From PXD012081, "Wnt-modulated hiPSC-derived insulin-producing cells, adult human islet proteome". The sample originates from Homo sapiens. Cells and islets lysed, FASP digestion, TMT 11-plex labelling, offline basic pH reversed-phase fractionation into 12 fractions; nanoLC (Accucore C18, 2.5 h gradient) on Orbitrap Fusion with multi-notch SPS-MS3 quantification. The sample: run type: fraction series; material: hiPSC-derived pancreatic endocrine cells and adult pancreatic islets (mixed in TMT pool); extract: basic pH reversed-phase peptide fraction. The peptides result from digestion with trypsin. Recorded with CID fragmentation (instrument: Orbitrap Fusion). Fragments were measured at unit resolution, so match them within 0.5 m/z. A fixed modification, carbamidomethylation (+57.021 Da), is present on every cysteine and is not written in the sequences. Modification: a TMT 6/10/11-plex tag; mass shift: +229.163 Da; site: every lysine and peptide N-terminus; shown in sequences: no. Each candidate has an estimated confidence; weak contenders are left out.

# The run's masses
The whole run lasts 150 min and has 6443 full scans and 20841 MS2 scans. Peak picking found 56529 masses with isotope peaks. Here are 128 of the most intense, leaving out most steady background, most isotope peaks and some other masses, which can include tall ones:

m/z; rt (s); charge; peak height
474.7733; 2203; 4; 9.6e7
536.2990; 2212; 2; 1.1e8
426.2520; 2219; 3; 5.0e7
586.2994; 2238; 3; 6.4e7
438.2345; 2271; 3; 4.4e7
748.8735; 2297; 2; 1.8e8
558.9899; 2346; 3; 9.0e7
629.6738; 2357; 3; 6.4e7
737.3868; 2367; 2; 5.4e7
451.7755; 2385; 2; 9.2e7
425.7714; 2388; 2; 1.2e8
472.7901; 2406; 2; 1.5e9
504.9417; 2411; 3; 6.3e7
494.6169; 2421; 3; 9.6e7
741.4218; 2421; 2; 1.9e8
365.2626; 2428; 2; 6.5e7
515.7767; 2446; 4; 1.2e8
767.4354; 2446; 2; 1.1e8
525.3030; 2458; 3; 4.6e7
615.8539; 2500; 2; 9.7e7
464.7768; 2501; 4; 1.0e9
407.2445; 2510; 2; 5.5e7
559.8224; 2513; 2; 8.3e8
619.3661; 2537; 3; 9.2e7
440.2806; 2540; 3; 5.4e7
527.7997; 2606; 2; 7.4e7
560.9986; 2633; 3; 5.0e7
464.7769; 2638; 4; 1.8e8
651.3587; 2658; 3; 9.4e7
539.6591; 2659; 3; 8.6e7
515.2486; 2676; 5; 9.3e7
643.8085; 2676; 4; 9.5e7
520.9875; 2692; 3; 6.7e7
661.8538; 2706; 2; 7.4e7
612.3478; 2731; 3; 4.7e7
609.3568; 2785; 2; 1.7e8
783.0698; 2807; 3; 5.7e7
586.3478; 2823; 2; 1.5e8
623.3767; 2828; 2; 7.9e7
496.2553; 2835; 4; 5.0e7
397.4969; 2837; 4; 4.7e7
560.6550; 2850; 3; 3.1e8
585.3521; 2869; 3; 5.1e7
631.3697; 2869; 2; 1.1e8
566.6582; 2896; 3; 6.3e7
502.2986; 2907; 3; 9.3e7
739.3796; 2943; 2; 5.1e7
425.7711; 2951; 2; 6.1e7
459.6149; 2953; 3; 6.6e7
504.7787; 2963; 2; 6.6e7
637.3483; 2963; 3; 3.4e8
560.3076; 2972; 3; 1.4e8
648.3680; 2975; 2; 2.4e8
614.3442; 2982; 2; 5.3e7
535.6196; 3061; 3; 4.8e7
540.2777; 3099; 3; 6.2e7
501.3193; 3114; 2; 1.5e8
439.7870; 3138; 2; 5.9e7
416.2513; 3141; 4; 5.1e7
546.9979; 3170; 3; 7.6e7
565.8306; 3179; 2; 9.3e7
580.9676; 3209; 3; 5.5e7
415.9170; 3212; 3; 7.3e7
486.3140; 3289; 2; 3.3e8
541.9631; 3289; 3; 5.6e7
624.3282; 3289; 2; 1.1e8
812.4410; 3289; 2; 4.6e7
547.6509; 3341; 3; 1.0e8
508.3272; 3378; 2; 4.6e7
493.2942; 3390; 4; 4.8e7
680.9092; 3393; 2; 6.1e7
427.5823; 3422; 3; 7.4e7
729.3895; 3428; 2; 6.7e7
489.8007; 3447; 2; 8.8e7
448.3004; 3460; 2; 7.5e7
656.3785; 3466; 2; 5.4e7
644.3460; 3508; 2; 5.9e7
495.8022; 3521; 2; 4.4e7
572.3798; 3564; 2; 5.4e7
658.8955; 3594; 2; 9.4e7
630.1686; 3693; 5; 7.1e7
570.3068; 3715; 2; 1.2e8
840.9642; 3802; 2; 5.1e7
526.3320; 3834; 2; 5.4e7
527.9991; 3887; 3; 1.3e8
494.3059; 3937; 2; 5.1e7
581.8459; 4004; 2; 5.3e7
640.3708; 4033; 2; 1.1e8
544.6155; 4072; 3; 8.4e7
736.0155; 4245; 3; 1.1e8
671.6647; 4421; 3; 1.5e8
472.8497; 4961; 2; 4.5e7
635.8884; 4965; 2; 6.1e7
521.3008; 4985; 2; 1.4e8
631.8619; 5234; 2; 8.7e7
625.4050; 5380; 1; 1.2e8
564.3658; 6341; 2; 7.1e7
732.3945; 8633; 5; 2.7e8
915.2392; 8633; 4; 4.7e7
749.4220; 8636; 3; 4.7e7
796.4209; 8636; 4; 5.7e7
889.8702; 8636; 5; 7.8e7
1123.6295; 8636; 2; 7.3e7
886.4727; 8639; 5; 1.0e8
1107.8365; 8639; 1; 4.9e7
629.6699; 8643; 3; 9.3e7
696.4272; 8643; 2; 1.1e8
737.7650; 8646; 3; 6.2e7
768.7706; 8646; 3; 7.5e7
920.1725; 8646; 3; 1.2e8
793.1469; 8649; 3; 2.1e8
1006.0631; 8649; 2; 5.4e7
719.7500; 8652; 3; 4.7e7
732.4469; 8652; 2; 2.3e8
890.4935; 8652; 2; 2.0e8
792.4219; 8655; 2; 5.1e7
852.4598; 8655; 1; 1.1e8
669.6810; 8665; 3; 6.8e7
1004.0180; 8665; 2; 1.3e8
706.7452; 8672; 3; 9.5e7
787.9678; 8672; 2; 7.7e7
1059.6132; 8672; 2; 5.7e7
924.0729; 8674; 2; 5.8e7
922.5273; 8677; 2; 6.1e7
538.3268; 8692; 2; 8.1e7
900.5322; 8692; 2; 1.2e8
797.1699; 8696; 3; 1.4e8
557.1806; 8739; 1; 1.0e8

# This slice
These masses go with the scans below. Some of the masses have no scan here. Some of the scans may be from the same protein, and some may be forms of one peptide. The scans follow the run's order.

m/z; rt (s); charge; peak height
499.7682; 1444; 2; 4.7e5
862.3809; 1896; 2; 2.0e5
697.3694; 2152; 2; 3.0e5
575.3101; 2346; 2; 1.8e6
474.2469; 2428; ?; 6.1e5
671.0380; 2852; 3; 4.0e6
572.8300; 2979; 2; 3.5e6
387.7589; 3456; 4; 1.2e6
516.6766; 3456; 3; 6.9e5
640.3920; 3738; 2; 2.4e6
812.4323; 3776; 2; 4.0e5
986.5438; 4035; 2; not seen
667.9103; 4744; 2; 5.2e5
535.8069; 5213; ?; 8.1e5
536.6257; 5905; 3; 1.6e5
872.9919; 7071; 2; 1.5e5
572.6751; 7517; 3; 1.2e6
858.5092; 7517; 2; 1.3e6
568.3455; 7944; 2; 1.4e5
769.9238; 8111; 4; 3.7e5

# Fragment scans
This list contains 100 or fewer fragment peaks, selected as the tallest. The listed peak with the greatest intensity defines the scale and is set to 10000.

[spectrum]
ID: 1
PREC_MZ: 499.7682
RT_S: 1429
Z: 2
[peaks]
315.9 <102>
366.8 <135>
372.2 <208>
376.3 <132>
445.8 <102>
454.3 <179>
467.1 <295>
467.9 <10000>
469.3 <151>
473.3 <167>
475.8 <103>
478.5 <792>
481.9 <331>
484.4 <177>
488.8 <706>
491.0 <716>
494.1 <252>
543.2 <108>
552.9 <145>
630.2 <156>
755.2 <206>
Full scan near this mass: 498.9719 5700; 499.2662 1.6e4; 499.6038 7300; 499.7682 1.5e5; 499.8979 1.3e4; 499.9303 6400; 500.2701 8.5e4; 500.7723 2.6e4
Identified fragments: b2 372.2, p-H2O 2+ 491.0
First choice: AAFM(ox)TGR (confidence 60%)
Protein: Steryl-sulfatase (STS, P08842), if the peptide is right

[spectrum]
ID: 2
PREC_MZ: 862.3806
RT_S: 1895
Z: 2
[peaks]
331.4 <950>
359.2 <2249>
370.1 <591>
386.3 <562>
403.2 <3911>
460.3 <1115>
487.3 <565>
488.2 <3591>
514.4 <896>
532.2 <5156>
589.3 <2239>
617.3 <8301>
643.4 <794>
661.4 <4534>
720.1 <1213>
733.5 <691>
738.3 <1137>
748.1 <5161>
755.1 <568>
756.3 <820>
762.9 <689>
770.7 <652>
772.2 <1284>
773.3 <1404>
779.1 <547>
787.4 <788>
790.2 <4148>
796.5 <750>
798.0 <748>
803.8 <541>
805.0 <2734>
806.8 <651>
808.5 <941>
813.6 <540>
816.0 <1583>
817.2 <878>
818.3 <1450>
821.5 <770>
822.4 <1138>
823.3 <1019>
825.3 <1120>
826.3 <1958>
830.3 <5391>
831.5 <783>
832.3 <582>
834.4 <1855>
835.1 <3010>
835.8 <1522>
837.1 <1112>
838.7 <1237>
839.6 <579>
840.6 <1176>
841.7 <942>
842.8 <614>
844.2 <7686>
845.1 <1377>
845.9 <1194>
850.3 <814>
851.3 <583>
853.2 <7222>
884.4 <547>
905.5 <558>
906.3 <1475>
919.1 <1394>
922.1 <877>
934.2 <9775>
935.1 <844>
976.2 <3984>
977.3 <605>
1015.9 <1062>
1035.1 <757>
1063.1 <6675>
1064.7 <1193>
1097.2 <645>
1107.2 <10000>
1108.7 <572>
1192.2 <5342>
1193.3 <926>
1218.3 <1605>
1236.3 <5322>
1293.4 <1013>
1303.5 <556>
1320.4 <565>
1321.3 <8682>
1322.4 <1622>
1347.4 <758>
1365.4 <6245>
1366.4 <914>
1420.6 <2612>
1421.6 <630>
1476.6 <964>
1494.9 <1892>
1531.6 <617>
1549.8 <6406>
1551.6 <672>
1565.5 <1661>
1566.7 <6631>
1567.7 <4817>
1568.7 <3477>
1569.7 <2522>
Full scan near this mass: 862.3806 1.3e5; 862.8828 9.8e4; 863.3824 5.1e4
Identified fragments: y3 403.2, y4 532.2, y5 661.4, y6 790.2, y7 919.1, y8 976.2, y9 1107.2, y10 1236.3, y11 1365.4, b1 359.2, b2 488.2, b3 617.3, b4 748.1, b5 805.0, b6 934.2, b7 1063.1, b8 1192.2, b9 1321.3, b10 1420.6, y6-H2O 772.2, y10-H2O 1218.3, y11-H2O 1347.4, b5-H2O 787.4, b9-H2O 1303.5, b11-H2O 1531.6, a4 720.1, a6 906.3, y7 2+ or a2 460.3, p-H2O 2+ 853.2, b6 isotope 935.1, y8 isotope 977.3, b8 isotope 1193.3, b9 isotope 1322.4, y11 isotope 1366.4, b10 isotope 1421.6
First choice: EEEMGEEEEVER (confidence 99%)
Protein: Chromodomain-helicase-DNA-binding protein 4 (CHD4, Q14839)

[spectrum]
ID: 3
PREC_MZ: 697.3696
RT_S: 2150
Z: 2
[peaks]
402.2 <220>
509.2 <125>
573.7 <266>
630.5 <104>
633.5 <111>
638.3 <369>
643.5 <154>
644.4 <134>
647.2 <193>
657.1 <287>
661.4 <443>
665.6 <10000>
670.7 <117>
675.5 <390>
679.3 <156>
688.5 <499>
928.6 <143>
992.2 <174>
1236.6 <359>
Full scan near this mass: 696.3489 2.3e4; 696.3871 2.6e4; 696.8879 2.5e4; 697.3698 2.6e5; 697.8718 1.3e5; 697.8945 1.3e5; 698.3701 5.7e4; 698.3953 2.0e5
Identified fragments: b2 402.2, p-H2O 2+ 688.5
First choice: GDSQTM(ox)LLQR (confidence 60%)
Protein: Serine/threonine-protein kinase LMTK2 (LMTK2, Q8IWU2), if the peptide is right

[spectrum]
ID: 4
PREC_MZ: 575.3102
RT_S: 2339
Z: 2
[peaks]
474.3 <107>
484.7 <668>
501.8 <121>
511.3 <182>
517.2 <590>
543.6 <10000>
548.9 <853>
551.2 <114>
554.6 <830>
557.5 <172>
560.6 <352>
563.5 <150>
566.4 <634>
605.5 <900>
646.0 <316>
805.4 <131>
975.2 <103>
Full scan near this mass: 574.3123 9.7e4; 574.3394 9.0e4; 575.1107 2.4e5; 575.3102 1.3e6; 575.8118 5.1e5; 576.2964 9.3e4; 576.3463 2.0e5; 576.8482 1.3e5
Identified fragments: b2 474.3, p-H2O 2+ 566.4
First choice: DELM(ox)AAVR (confidence 90%)
Protein: 26S proteasome non-ATPase regulatory subunit 6 (PSMD6, Q15008)

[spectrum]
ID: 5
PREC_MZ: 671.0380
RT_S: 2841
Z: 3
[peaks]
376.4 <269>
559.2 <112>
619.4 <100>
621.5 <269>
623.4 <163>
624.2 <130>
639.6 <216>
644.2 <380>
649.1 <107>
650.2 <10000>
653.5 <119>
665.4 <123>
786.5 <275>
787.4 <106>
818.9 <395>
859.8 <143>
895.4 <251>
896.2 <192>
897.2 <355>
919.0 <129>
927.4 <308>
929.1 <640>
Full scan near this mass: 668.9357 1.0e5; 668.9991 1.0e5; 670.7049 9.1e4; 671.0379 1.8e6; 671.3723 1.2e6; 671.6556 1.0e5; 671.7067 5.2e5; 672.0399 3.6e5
Identified fragments: y1 376.4, y5 895.4, b10 2+ 818.9
First choice: SAEELKEM(ox)QDK (confidence 90%)
Protein: Structural maintenance of chromosomes protein 2 (SMC2, O95347)

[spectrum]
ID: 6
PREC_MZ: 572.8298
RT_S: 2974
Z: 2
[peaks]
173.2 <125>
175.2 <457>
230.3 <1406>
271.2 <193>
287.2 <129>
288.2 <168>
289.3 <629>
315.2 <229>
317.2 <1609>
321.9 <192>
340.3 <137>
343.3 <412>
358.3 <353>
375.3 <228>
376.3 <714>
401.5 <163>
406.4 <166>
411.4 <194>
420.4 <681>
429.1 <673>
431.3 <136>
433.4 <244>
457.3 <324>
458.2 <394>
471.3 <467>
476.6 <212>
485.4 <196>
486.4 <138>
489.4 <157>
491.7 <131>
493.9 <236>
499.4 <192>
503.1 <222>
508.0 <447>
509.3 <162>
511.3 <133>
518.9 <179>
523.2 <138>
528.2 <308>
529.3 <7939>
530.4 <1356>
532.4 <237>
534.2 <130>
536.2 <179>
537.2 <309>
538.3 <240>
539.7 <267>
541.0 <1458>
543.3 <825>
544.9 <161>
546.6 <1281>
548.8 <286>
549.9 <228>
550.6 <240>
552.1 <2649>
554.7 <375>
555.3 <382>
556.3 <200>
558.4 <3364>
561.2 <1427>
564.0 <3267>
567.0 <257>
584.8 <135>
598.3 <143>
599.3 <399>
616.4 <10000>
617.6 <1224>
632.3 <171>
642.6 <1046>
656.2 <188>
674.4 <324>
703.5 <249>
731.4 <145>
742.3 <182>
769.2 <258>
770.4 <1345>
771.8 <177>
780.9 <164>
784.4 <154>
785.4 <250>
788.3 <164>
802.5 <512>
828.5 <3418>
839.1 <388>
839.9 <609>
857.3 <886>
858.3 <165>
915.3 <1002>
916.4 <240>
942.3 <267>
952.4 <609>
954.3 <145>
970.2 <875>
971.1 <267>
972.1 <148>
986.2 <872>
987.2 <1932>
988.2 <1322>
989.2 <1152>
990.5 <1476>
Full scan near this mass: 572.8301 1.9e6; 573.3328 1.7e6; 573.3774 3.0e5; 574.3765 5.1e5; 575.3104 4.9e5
Identified fragments: y1 175.2, y3 375.3, y5 616.4, y7 828.5, b1 317.2, b3 529.3, b5 770.4, y3-NH3 358.3, y5-NH3 599.3, b7-H2O 952.4, a1 289.3, p-H2O 2+ 564.0, b3 isotope 530.4
First choice: SPDLQSLR (confidence 99%)
Protein: Protein unc-13 homolog A (UNC13A, Q9UPW8) (or a close relative)

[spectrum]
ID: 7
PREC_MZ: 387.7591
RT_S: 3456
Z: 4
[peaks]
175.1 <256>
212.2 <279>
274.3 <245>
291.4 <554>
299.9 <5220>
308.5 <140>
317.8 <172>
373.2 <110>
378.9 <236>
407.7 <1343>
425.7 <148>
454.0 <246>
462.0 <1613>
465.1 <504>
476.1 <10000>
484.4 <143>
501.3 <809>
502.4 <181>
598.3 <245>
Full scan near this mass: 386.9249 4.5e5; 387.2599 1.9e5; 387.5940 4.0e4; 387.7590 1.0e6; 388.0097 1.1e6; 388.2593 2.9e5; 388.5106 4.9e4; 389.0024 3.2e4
Identified fragments: y1 175.1, y2 274.3, y4 501.3, y5 598.3, y5 2+ 299.9, b3 2+ 407.7, b4 2+ 476.1, y4 isotope 502.4
First choice: LLKHPNIVR (confidence 90%)
Protein: Calcium/calmodulin-dependent protein kinase type II subunit delta (CAMK2D, Q13557) (or a close relative)

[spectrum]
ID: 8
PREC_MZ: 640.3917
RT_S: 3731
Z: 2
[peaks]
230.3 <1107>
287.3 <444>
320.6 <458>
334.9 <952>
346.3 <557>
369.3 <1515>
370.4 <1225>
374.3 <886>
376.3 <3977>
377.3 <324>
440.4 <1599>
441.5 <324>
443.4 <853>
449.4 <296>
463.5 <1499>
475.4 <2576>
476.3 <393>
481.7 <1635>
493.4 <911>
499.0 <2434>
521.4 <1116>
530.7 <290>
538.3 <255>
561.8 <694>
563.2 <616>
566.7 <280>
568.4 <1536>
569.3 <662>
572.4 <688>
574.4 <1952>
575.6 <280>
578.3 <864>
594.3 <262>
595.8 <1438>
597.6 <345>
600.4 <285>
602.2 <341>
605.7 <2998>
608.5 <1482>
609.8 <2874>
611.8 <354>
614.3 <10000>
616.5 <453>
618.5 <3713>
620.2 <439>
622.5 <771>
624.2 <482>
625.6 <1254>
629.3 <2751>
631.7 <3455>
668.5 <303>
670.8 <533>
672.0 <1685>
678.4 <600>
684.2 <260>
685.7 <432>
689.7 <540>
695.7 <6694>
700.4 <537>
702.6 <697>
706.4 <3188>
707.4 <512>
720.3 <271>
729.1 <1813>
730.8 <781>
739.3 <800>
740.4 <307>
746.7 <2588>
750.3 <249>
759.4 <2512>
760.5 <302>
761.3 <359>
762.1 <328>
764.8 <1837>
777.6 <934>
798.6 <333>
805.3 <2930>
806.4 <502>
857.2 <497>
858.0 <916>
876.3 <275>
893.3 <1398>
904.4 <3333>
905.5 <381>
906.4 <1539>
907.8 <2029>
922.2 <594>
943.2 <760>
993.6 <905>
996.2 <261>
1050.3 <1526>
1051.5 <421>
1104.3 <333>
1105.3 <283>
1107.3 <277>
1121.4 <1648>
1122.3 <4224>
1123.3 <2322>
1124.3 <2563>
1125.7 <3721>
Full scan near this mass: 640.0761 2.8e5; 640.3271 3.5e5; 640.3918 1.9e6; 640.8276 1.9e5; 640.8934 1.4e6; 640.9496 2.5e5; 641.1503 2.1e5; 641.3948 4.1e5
Identified fragments: y1 376.3, y2 475.4, y3 574.4, y4 702.6, y5 759.4, y6 906.4, y7 993.6, b1 287.3, b2 374.3, b3 521.4, b4 578.3, b5 706.4, b6 805.3, b7 904.4, a2 346.3, a3 493.4, p-H2O 2+ 631.7, y1 isotope 377.3, y2 isotope 476.3, b5 isotope 707.4, y5 isotope 760.5, b6 isotope 806.4, b7 isotope 905.5
First choice: GSFGQVVK (confidence 99%)
Protein: Dual specificity tyrosine-phosphorylation-regulated kinase 1A (DYRK1A, Q13627) (or a close relative)

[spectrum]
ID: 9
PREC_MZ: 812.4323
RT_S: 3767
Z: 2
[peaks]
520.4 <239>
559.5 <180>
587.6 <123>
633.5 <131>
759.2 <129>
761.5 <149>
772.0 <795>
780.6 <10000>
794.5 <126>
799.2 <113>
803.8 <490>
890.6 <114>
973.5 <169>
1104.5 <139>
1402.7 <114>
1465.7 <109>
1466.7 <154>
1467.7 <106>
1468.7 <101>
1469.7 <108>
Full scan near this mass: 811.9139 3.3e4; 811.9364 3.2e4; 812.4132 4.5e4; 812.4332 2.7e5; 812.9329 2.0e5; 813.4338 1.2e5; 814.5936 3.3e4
Identified fragments: y3 520.4, y4 633.5
First choice: NGWM(ox)EQISGK (confidence 90%)
Protein: Heterochromatin protein 1-binding protein 3 (HP1BP3, Q5SSJ5)

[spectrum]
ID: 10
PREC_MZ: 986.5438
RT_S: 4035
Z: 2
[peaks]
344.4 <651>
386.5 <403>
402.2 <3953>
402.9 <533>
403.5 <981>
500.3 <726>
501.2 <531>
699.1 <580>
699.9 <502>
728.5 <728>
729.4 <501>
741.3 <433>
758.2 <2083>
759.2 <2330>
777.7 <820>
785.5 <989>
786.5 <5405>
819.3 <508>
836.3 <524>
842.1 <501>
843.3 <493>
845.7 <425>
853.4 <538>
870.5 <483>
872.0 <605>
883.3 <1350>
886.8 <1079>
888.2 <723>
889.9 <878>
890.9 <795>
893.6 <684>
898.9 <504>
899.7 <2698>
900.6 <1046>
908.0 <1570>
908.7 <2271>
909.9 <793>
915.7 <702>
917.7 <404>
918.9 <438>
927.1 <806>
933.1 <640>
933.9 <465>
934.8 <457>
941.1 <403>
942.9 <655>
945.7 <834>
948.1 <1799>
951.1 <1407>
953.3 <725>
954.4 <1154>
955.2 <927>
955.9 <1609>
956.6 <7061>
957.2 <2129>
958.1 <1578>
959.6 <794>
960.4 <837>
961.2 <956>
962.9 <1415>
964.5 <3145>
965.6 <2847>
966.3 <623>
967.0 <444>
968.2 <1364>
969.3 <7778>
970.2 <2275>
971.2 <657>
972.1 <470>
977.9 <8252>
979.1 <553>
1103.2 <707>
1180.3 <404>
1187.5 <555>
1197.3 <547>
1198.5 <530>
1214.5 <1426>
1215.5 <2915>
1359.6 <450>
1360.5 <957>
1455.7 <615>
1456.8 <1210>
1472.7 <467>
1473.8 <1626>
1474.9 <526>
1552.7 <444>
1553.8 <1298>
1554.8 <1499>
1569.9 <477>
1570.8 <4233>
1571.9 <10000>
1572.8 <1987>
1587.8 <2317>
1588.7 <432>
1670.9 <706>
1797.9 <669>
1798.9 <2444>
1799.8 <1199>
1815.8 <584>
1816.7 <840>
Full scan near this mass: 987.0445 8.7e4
Identified fragments: y3 402.2, y6 758.2, y10 1215.5, y12 1359.6, y13 1472.7, b6 870.5, b9 1214.5, b12 1570.8, b14 1797.9, y6-NH3 741.3, b6-NH3 853.4, b12-H2O 1552.7, b12-NH3 1553.8, p-H2O 2+ 977.9, b12-NH3 isotope 1554.8
First choice: RNLGSINTELQDVQR (confidence 99%)
Protein: Vesicle-trafficking protein SEC22b (SEC22B, O75396)

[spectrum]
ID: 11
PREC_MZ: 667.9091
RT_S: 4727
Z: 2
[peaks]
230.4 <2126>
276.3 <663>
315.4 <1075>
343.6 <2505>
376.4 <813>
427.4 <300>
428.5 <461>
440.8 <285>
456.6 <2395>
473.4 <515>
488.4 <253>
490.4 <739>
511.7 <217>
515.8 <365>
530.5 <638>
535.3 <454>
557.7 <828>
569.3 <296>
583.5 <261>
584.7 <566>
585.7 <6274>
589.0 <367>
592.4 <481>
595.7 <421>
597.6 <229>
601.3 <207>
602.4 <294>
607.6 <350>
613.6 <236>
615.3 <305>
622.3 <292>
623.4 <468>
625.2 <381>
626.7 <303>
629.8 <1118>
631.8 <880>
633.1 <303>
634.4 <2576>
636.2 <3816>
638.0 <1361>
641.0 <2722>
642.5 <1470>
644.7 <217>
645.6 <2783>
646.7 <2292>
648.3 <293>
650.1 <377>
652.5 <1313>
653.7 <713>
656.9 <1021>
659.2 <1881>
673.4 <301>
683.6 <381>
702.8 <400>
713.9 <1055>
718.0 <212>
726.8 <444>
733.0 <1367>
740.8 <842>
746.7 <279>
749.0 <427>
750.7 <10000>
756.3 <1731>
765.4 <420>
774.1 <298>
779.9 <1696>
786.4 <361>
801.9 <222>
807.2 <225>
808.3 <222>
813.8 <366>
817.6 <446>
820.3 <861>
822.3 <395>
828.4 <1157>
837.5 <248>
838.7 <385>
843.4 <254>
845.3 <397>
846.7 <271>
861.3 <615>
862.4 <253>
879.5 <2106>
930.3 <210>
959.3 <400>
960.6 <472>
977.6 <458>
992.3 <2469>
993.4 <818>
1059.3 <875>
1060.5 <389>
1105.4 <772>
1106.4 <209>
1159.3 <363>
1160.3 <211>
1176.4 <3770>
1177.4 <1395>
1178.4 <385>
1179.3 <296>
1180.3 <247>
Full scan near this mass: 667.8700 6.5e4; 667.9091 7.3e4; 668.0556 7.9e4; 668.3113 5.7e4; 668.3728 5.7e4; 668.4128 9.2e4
Identified fragments: y1 376.4, y2 490.4, y4 750.7, y5 879.5, b1 343.6, b2 456.6, b3 585.7, a1 315.4, a2 428.5, a3 557.7, p-H2O 2+ 659.2
First choice: LLELM(ox)NK (confidence 90%)
Protein: Dual specificity tyrosine-phosphorylation-regulated kinase 1A (DYRK1A, Q13627)

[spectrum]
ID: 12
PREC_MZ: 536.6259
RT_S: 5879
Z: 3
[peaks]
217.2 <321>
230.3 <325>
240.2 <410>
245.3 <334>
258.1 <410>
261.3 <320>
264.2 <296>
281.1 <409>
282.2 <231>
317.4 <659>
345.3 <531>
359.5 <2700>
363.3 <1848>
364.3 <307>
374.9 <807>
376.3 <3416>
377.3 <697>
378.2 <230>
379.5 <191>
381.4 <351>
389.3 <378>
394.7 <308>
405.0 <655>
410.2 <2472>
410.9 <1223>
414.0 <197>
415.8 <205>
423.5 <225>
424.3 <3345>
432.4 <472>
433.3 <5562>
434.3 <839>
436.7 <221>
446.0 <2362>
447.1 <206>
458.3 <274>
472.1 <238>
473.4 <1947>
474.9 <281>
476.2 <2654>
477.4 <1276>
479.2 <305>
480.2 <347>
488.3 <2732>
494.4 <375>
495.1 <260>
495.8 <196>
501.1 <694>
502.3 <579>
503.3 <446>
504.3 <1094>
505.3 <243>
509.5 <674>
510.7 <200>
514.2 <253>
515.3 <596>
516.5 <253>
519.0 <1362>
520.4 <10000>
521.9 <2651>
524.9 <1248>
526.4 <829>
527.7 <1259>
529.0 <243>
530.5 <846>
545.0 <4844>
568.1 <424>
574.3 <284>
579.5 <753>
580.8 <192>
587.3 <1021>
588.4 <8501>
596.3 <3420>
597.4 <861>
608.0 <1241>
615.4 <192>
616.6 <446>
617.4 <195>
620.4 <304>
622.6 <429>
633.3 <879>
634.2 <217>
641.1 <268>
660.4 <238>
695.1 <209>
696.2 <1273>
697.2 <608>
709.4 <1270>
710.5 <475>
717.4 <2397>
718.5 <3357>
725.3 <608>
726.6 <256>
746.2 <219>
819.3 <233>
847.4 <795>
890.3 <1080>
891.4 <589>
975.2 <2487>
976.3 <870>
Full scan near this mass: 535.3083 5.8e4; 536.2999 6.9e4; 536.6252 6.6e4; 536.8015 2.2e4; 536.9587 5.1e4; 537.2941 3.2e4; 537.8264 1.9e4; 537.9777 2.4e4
Identified fragments: y1 376.3, y2 433.3, y3 520.4, y5 2+ 381.4, y6 2+ 446.0, b3 587.3, b4 718.5, b5 847.4, b5 2+ 424.3, b6 2+ 488.3, b7 2+ 545.0, b8 2+ 588.4, b9-H2O 2+ 608.0, y1 isotope 377.3, y2 isotope 434.3
First choice: NGWMEQISGK (confidence 99%)
Protein: Heterochromatin protein 1-binding protein 3 (HP1BP3, Q5SSJ5)

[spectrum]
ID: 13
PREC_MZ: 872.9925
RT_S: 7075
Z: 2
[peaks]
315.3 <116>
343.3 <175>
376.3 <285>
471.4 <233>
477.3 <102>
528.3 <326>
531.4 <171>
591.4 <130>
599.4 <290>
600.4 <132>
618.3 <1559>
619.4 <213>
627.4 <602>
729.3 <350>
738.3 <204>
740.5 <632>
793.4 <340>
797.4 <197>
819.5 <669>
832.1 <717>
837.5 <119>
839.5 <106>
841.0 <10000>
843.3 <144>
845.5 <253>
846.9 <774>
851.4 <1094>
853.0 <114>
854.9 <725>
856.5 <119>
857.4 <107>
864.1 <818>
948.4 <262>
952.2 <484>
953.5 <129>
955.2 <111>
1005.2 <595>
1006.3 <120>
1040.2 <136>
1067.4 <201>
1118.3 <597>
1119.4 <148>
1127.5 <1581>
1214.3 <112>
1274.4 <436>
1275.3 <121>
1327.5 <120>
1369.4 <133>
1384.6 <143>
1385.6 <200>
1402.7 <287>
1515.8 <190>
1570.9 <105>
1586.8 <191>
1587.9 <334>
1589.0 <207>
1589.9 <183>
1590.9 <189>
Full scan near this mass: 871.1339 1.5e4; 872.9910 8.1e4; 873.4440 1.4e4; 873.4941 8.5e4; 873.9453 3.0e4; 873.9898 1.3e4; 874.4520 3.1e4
Identified fragments: y6 618.3, y10 948.4, y15 1402.7, b2 471.4, b3 528.3, b4 627.4, b5 740.5, b10 1127.5, a4 599.4, p-H2O 2+ 864.1, y6 isotope 619.4
First choice: LQGVLGGTGDSLGVSR (confidence 99%)
Protein: Peroxisomal ATPase PEX6 (PEX6, Q13608)

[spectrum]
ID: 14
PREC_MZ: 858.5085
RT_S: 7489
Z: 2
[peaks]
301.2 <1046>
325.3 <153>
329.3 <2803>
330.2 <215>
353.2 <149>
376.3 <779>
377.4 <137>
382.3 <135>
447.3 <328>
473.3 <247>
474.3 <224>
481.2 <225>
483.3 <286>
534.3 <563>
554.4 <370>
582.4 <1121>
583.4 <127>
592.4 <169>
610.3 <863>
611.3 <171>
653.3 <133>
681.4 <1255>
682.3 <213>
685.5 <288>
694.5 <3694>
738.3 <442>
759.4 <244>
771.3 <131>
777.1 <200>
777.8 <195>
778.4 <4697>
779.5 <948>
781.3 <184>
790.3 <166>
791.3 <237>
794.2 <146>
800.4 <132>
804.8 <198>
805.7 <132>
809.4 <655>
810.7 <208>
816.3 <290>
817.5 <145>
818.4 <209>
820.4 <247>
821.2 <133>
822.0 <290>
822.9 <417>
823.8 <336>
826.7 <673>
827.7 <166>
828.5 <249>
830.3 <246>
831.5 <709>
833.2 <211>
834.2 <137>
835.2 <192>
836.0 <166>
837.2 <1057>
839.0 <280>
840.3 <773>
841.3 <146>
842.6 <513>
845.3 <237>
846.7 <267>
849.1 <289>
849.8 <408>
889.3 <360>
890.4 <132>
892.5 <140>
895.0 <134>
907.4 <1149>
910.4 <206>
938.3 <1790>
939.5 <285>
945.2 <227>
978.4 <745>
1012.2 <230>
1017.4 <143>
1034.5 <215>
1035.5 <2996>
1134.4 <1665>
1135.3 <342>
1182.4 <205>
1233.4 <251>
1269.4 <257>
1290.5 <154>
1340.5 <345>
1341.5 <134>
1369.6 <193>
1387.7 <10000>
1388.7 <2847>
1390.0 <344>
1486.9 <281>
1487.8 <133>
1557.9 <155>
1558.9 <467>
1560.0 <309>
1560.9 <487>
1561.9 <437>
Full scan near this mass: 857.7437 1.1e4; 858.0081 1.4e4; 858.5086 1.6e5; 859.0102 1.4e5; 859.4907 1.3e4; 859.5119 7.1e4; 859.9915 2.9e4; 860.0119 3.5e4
Identified fragments: y1 376.3, y2 447.3, y3 534.3, y5 778.4, y6 907.4, y7 978.4, y9 1134.4, y12 1387.7, y12 2+ 694.5, b1 329.3, b3 483.3, b4 582.4, b6 738.3, b7 809.4, b8 938.3, b10 1182.4, b12 1340.5, y6-H2O 889.3, b7-H2O 791.3, a1 301.2, a4 554.4, b5 or y4 681.4, y8 or b9 1035.5, y1 isotope 377.4, b4 isotope 583.4, y5 isotope 779.5, y9 isotope 1135.3, b12 isotope 1341.5, y12 isotope 1388.7
First choice: VPGVVGAEPFSAK (confidence 99%)
Protein: FRAS1-related extracellular matrix protein 2 (FREM2, Q5SZK8)

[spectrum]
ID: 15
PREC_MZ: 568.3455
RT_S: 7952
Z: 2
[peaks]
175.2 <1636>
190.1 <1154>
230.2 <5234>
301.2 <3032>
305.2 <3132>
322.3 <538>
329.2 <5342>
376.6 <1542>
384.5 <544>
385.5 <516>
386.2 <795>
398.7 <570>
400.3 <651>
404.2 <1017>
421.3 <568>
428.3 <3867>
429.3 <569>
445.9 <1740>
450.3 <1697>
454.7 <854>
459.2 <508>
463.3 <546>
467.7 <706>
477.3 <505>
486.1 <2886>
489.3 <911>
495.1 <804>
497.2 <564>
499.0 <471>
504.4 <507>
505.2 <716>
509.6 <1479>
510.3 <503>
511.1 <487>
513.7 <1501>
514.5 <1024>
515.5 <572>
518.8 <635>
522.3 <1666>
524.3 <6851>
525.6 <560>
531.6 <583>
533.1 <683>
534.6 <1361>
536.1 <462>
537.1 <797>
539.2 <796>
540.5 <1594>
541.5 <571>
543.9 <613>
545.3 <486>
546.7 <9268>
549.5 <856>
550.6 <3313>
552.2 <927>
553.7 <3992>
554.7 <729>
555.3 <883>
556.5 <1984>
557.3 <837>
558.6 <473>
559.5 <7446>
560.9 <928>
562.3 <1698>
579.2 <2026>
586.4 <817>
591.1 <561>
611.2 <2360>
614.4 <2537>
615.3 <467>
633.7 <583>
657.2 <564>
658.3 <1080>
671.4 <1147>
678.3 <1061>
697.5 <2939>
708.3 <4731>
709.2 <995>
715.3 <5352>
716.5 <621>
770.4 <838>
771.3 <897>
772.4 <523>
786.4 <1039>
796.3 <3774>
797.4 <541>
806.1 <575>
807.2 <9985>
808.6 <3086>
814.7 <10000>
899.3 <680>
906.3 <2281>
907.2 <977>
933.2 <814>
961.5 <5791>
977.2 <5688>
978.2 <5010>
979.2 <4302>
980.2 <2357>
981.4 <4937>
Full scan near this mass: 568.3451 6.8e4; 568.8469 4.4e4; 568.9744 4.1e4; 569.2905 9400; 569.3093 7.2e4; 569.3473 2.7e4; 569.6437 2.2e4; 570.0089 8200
Identified fragments: y1 175.2, y2 322.3, y3 421.3, y4 522.3, y5 708.3, y6 807.2, b1 329.2, b2 428.3, b3 614.4, b4 715.3, b6 961.5, y4-H2O 504.4, y4-NH3 505.2, b4-H2O 697.5, a1 301.2, a2 400.3, a3 586.4, y3-NH3 or y6 2+ 404.2, p-H2O 2+ 559.5, b2 isotope 429.3, b3 isotope 615.3, y5 isotope 709.2, b4 isotope 716.5
First choice: VVWTVFR (confidence 99%)
Protein: Carbonic anhydrase 4 (CA4, P22748)

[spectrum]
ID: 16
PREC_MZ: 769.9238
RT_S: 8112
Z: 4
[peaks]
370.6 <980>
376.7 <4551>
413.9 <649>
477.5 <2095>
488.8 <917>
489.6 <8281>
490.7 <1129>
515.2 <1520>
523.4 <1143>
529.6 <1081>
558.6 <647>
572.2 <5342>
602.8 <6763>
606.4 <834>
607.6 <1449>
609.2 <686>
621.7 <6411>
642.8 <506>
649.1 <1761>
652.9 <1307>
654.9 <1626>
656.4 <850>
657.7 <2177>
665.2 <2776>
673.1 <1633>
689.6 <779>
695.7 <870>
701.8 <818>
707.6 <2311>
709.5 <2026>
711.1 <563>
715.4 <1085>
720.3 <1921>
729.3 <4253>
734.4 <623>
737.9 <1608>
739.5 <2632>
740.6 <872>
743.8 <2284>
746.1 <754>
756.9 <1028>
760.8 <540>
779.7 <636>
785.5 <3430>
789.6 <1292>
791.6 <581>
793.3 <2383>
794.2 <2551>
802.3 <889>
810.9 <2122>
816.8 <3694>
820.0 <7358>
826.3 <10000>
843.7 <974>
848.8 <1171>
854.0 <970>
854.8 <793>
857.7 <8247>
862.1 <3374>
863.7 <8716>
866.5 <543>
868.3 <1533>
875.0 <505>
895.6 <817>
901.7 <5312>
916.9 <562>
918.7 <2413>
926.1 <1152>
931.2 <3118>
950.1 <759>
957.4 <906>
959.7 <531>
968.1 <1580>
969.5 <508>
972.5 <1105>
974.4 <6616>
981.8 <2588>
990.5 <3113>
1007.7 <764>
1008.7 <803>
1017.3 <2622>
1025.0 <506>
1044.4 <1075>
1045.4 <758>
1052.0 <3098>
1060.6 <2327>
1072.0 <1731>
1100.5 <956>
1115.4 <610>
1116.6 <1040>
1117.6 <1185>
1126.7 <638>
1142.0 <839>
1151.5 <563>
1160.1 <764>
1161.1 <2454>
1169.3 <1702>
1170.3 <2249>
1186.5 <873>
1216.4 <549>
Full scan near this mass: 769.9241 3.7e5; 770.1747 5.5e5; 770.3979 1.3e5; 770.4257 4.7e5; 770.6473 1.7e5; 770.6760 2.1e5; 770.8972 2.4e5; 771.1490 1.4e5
Identified fragments: y1 376.7, y2 489.6, y3 602.8, y8 2+ 558.6, y9 2+ 609.2, y14 2+ 918.7, b6 2+ 515.2, b7 2+ 572.2, b8 2+ 621.7, b9 2+ 665.2, b10 2+ 729.3, b12 2+ 857.7, b13 2+ 931.2, b14 2+ 981.8, b15 2+ 1017.3, b20 3+ 863.7, b16-H2O 2+ 1052.0, y2 isotope 490.7
First choice: AKGPSENVSQEQFTASMSHLLK (confidence 99%)
Protein: MTOR-associated protein MEAK7 (MEAK7, Q6P9B6)

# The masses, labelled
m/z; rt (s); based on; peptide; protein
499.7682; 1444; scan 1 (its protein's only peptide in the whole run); AAFM(ox)TGR (uncertain); STS, if the peptide is right (rests on one peptide)
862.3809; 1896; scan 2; EEEMGEEEEVER; CHD4
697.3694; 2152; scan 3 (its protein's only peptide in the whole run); GDSQTM(ox)LLQR (uncertain); LMTK2, if the peptide is right (rests on one peptide)
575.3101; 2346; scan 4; DELM(ox)AAVR; PSMD6
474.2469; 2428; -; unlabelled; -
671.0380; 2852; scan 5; SAEELKEM(ox)QDK; SMC2
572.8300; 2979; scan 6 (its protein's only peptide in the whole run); SPDLQSLR; UNC13A (or a close relative) (rests on one peptide)
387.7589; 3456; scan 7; LLKHPNIVR; CAMK2D (or a close relative)
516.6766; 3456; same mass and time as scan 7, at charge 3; LLKHPNIVR; CAMK2D (or a close relative)
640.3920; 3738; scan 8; GSFGQVVK; DYRK1A (or a close relative)
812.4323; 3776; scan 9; NGWM(ox)EQISGK; HP1BP3
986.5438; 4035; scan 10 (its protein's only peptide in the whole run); RNLGSINTELQDVQR; SEC22B (rests on one peptide)
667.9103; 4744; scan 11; LLELM(ox)NK; DYRK1A
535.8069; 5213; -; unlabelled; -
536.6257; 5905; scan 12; NGWMEQISGK; HP1BP3
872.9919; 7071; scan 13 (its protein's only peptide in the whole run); LQGVLGGTGDSLGVSR; PEX6 (rests on one peptide)
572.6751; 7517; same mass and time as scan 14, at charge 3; VPGVVGAEPFSAK; FREM2
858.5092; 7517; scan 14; VPGVVGAEPFSAK; FREM2
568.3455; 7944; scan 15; VVWTVFR; CA4
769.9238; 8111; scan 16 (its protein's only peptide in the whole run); AKGPSENVSQEQFTASMSHLLK; MEAK7 (rests on one peptide)

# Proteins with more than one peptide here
- Scans 8 and 11: 2 peptides of Dual specificity tyrosine-phosphorylation-regulated kinase 1A (DYRK1A, Q13627). These scans cover residues 168-175 and 206-212 of its 763 residues. 1 of the peptides could also come from a close relative.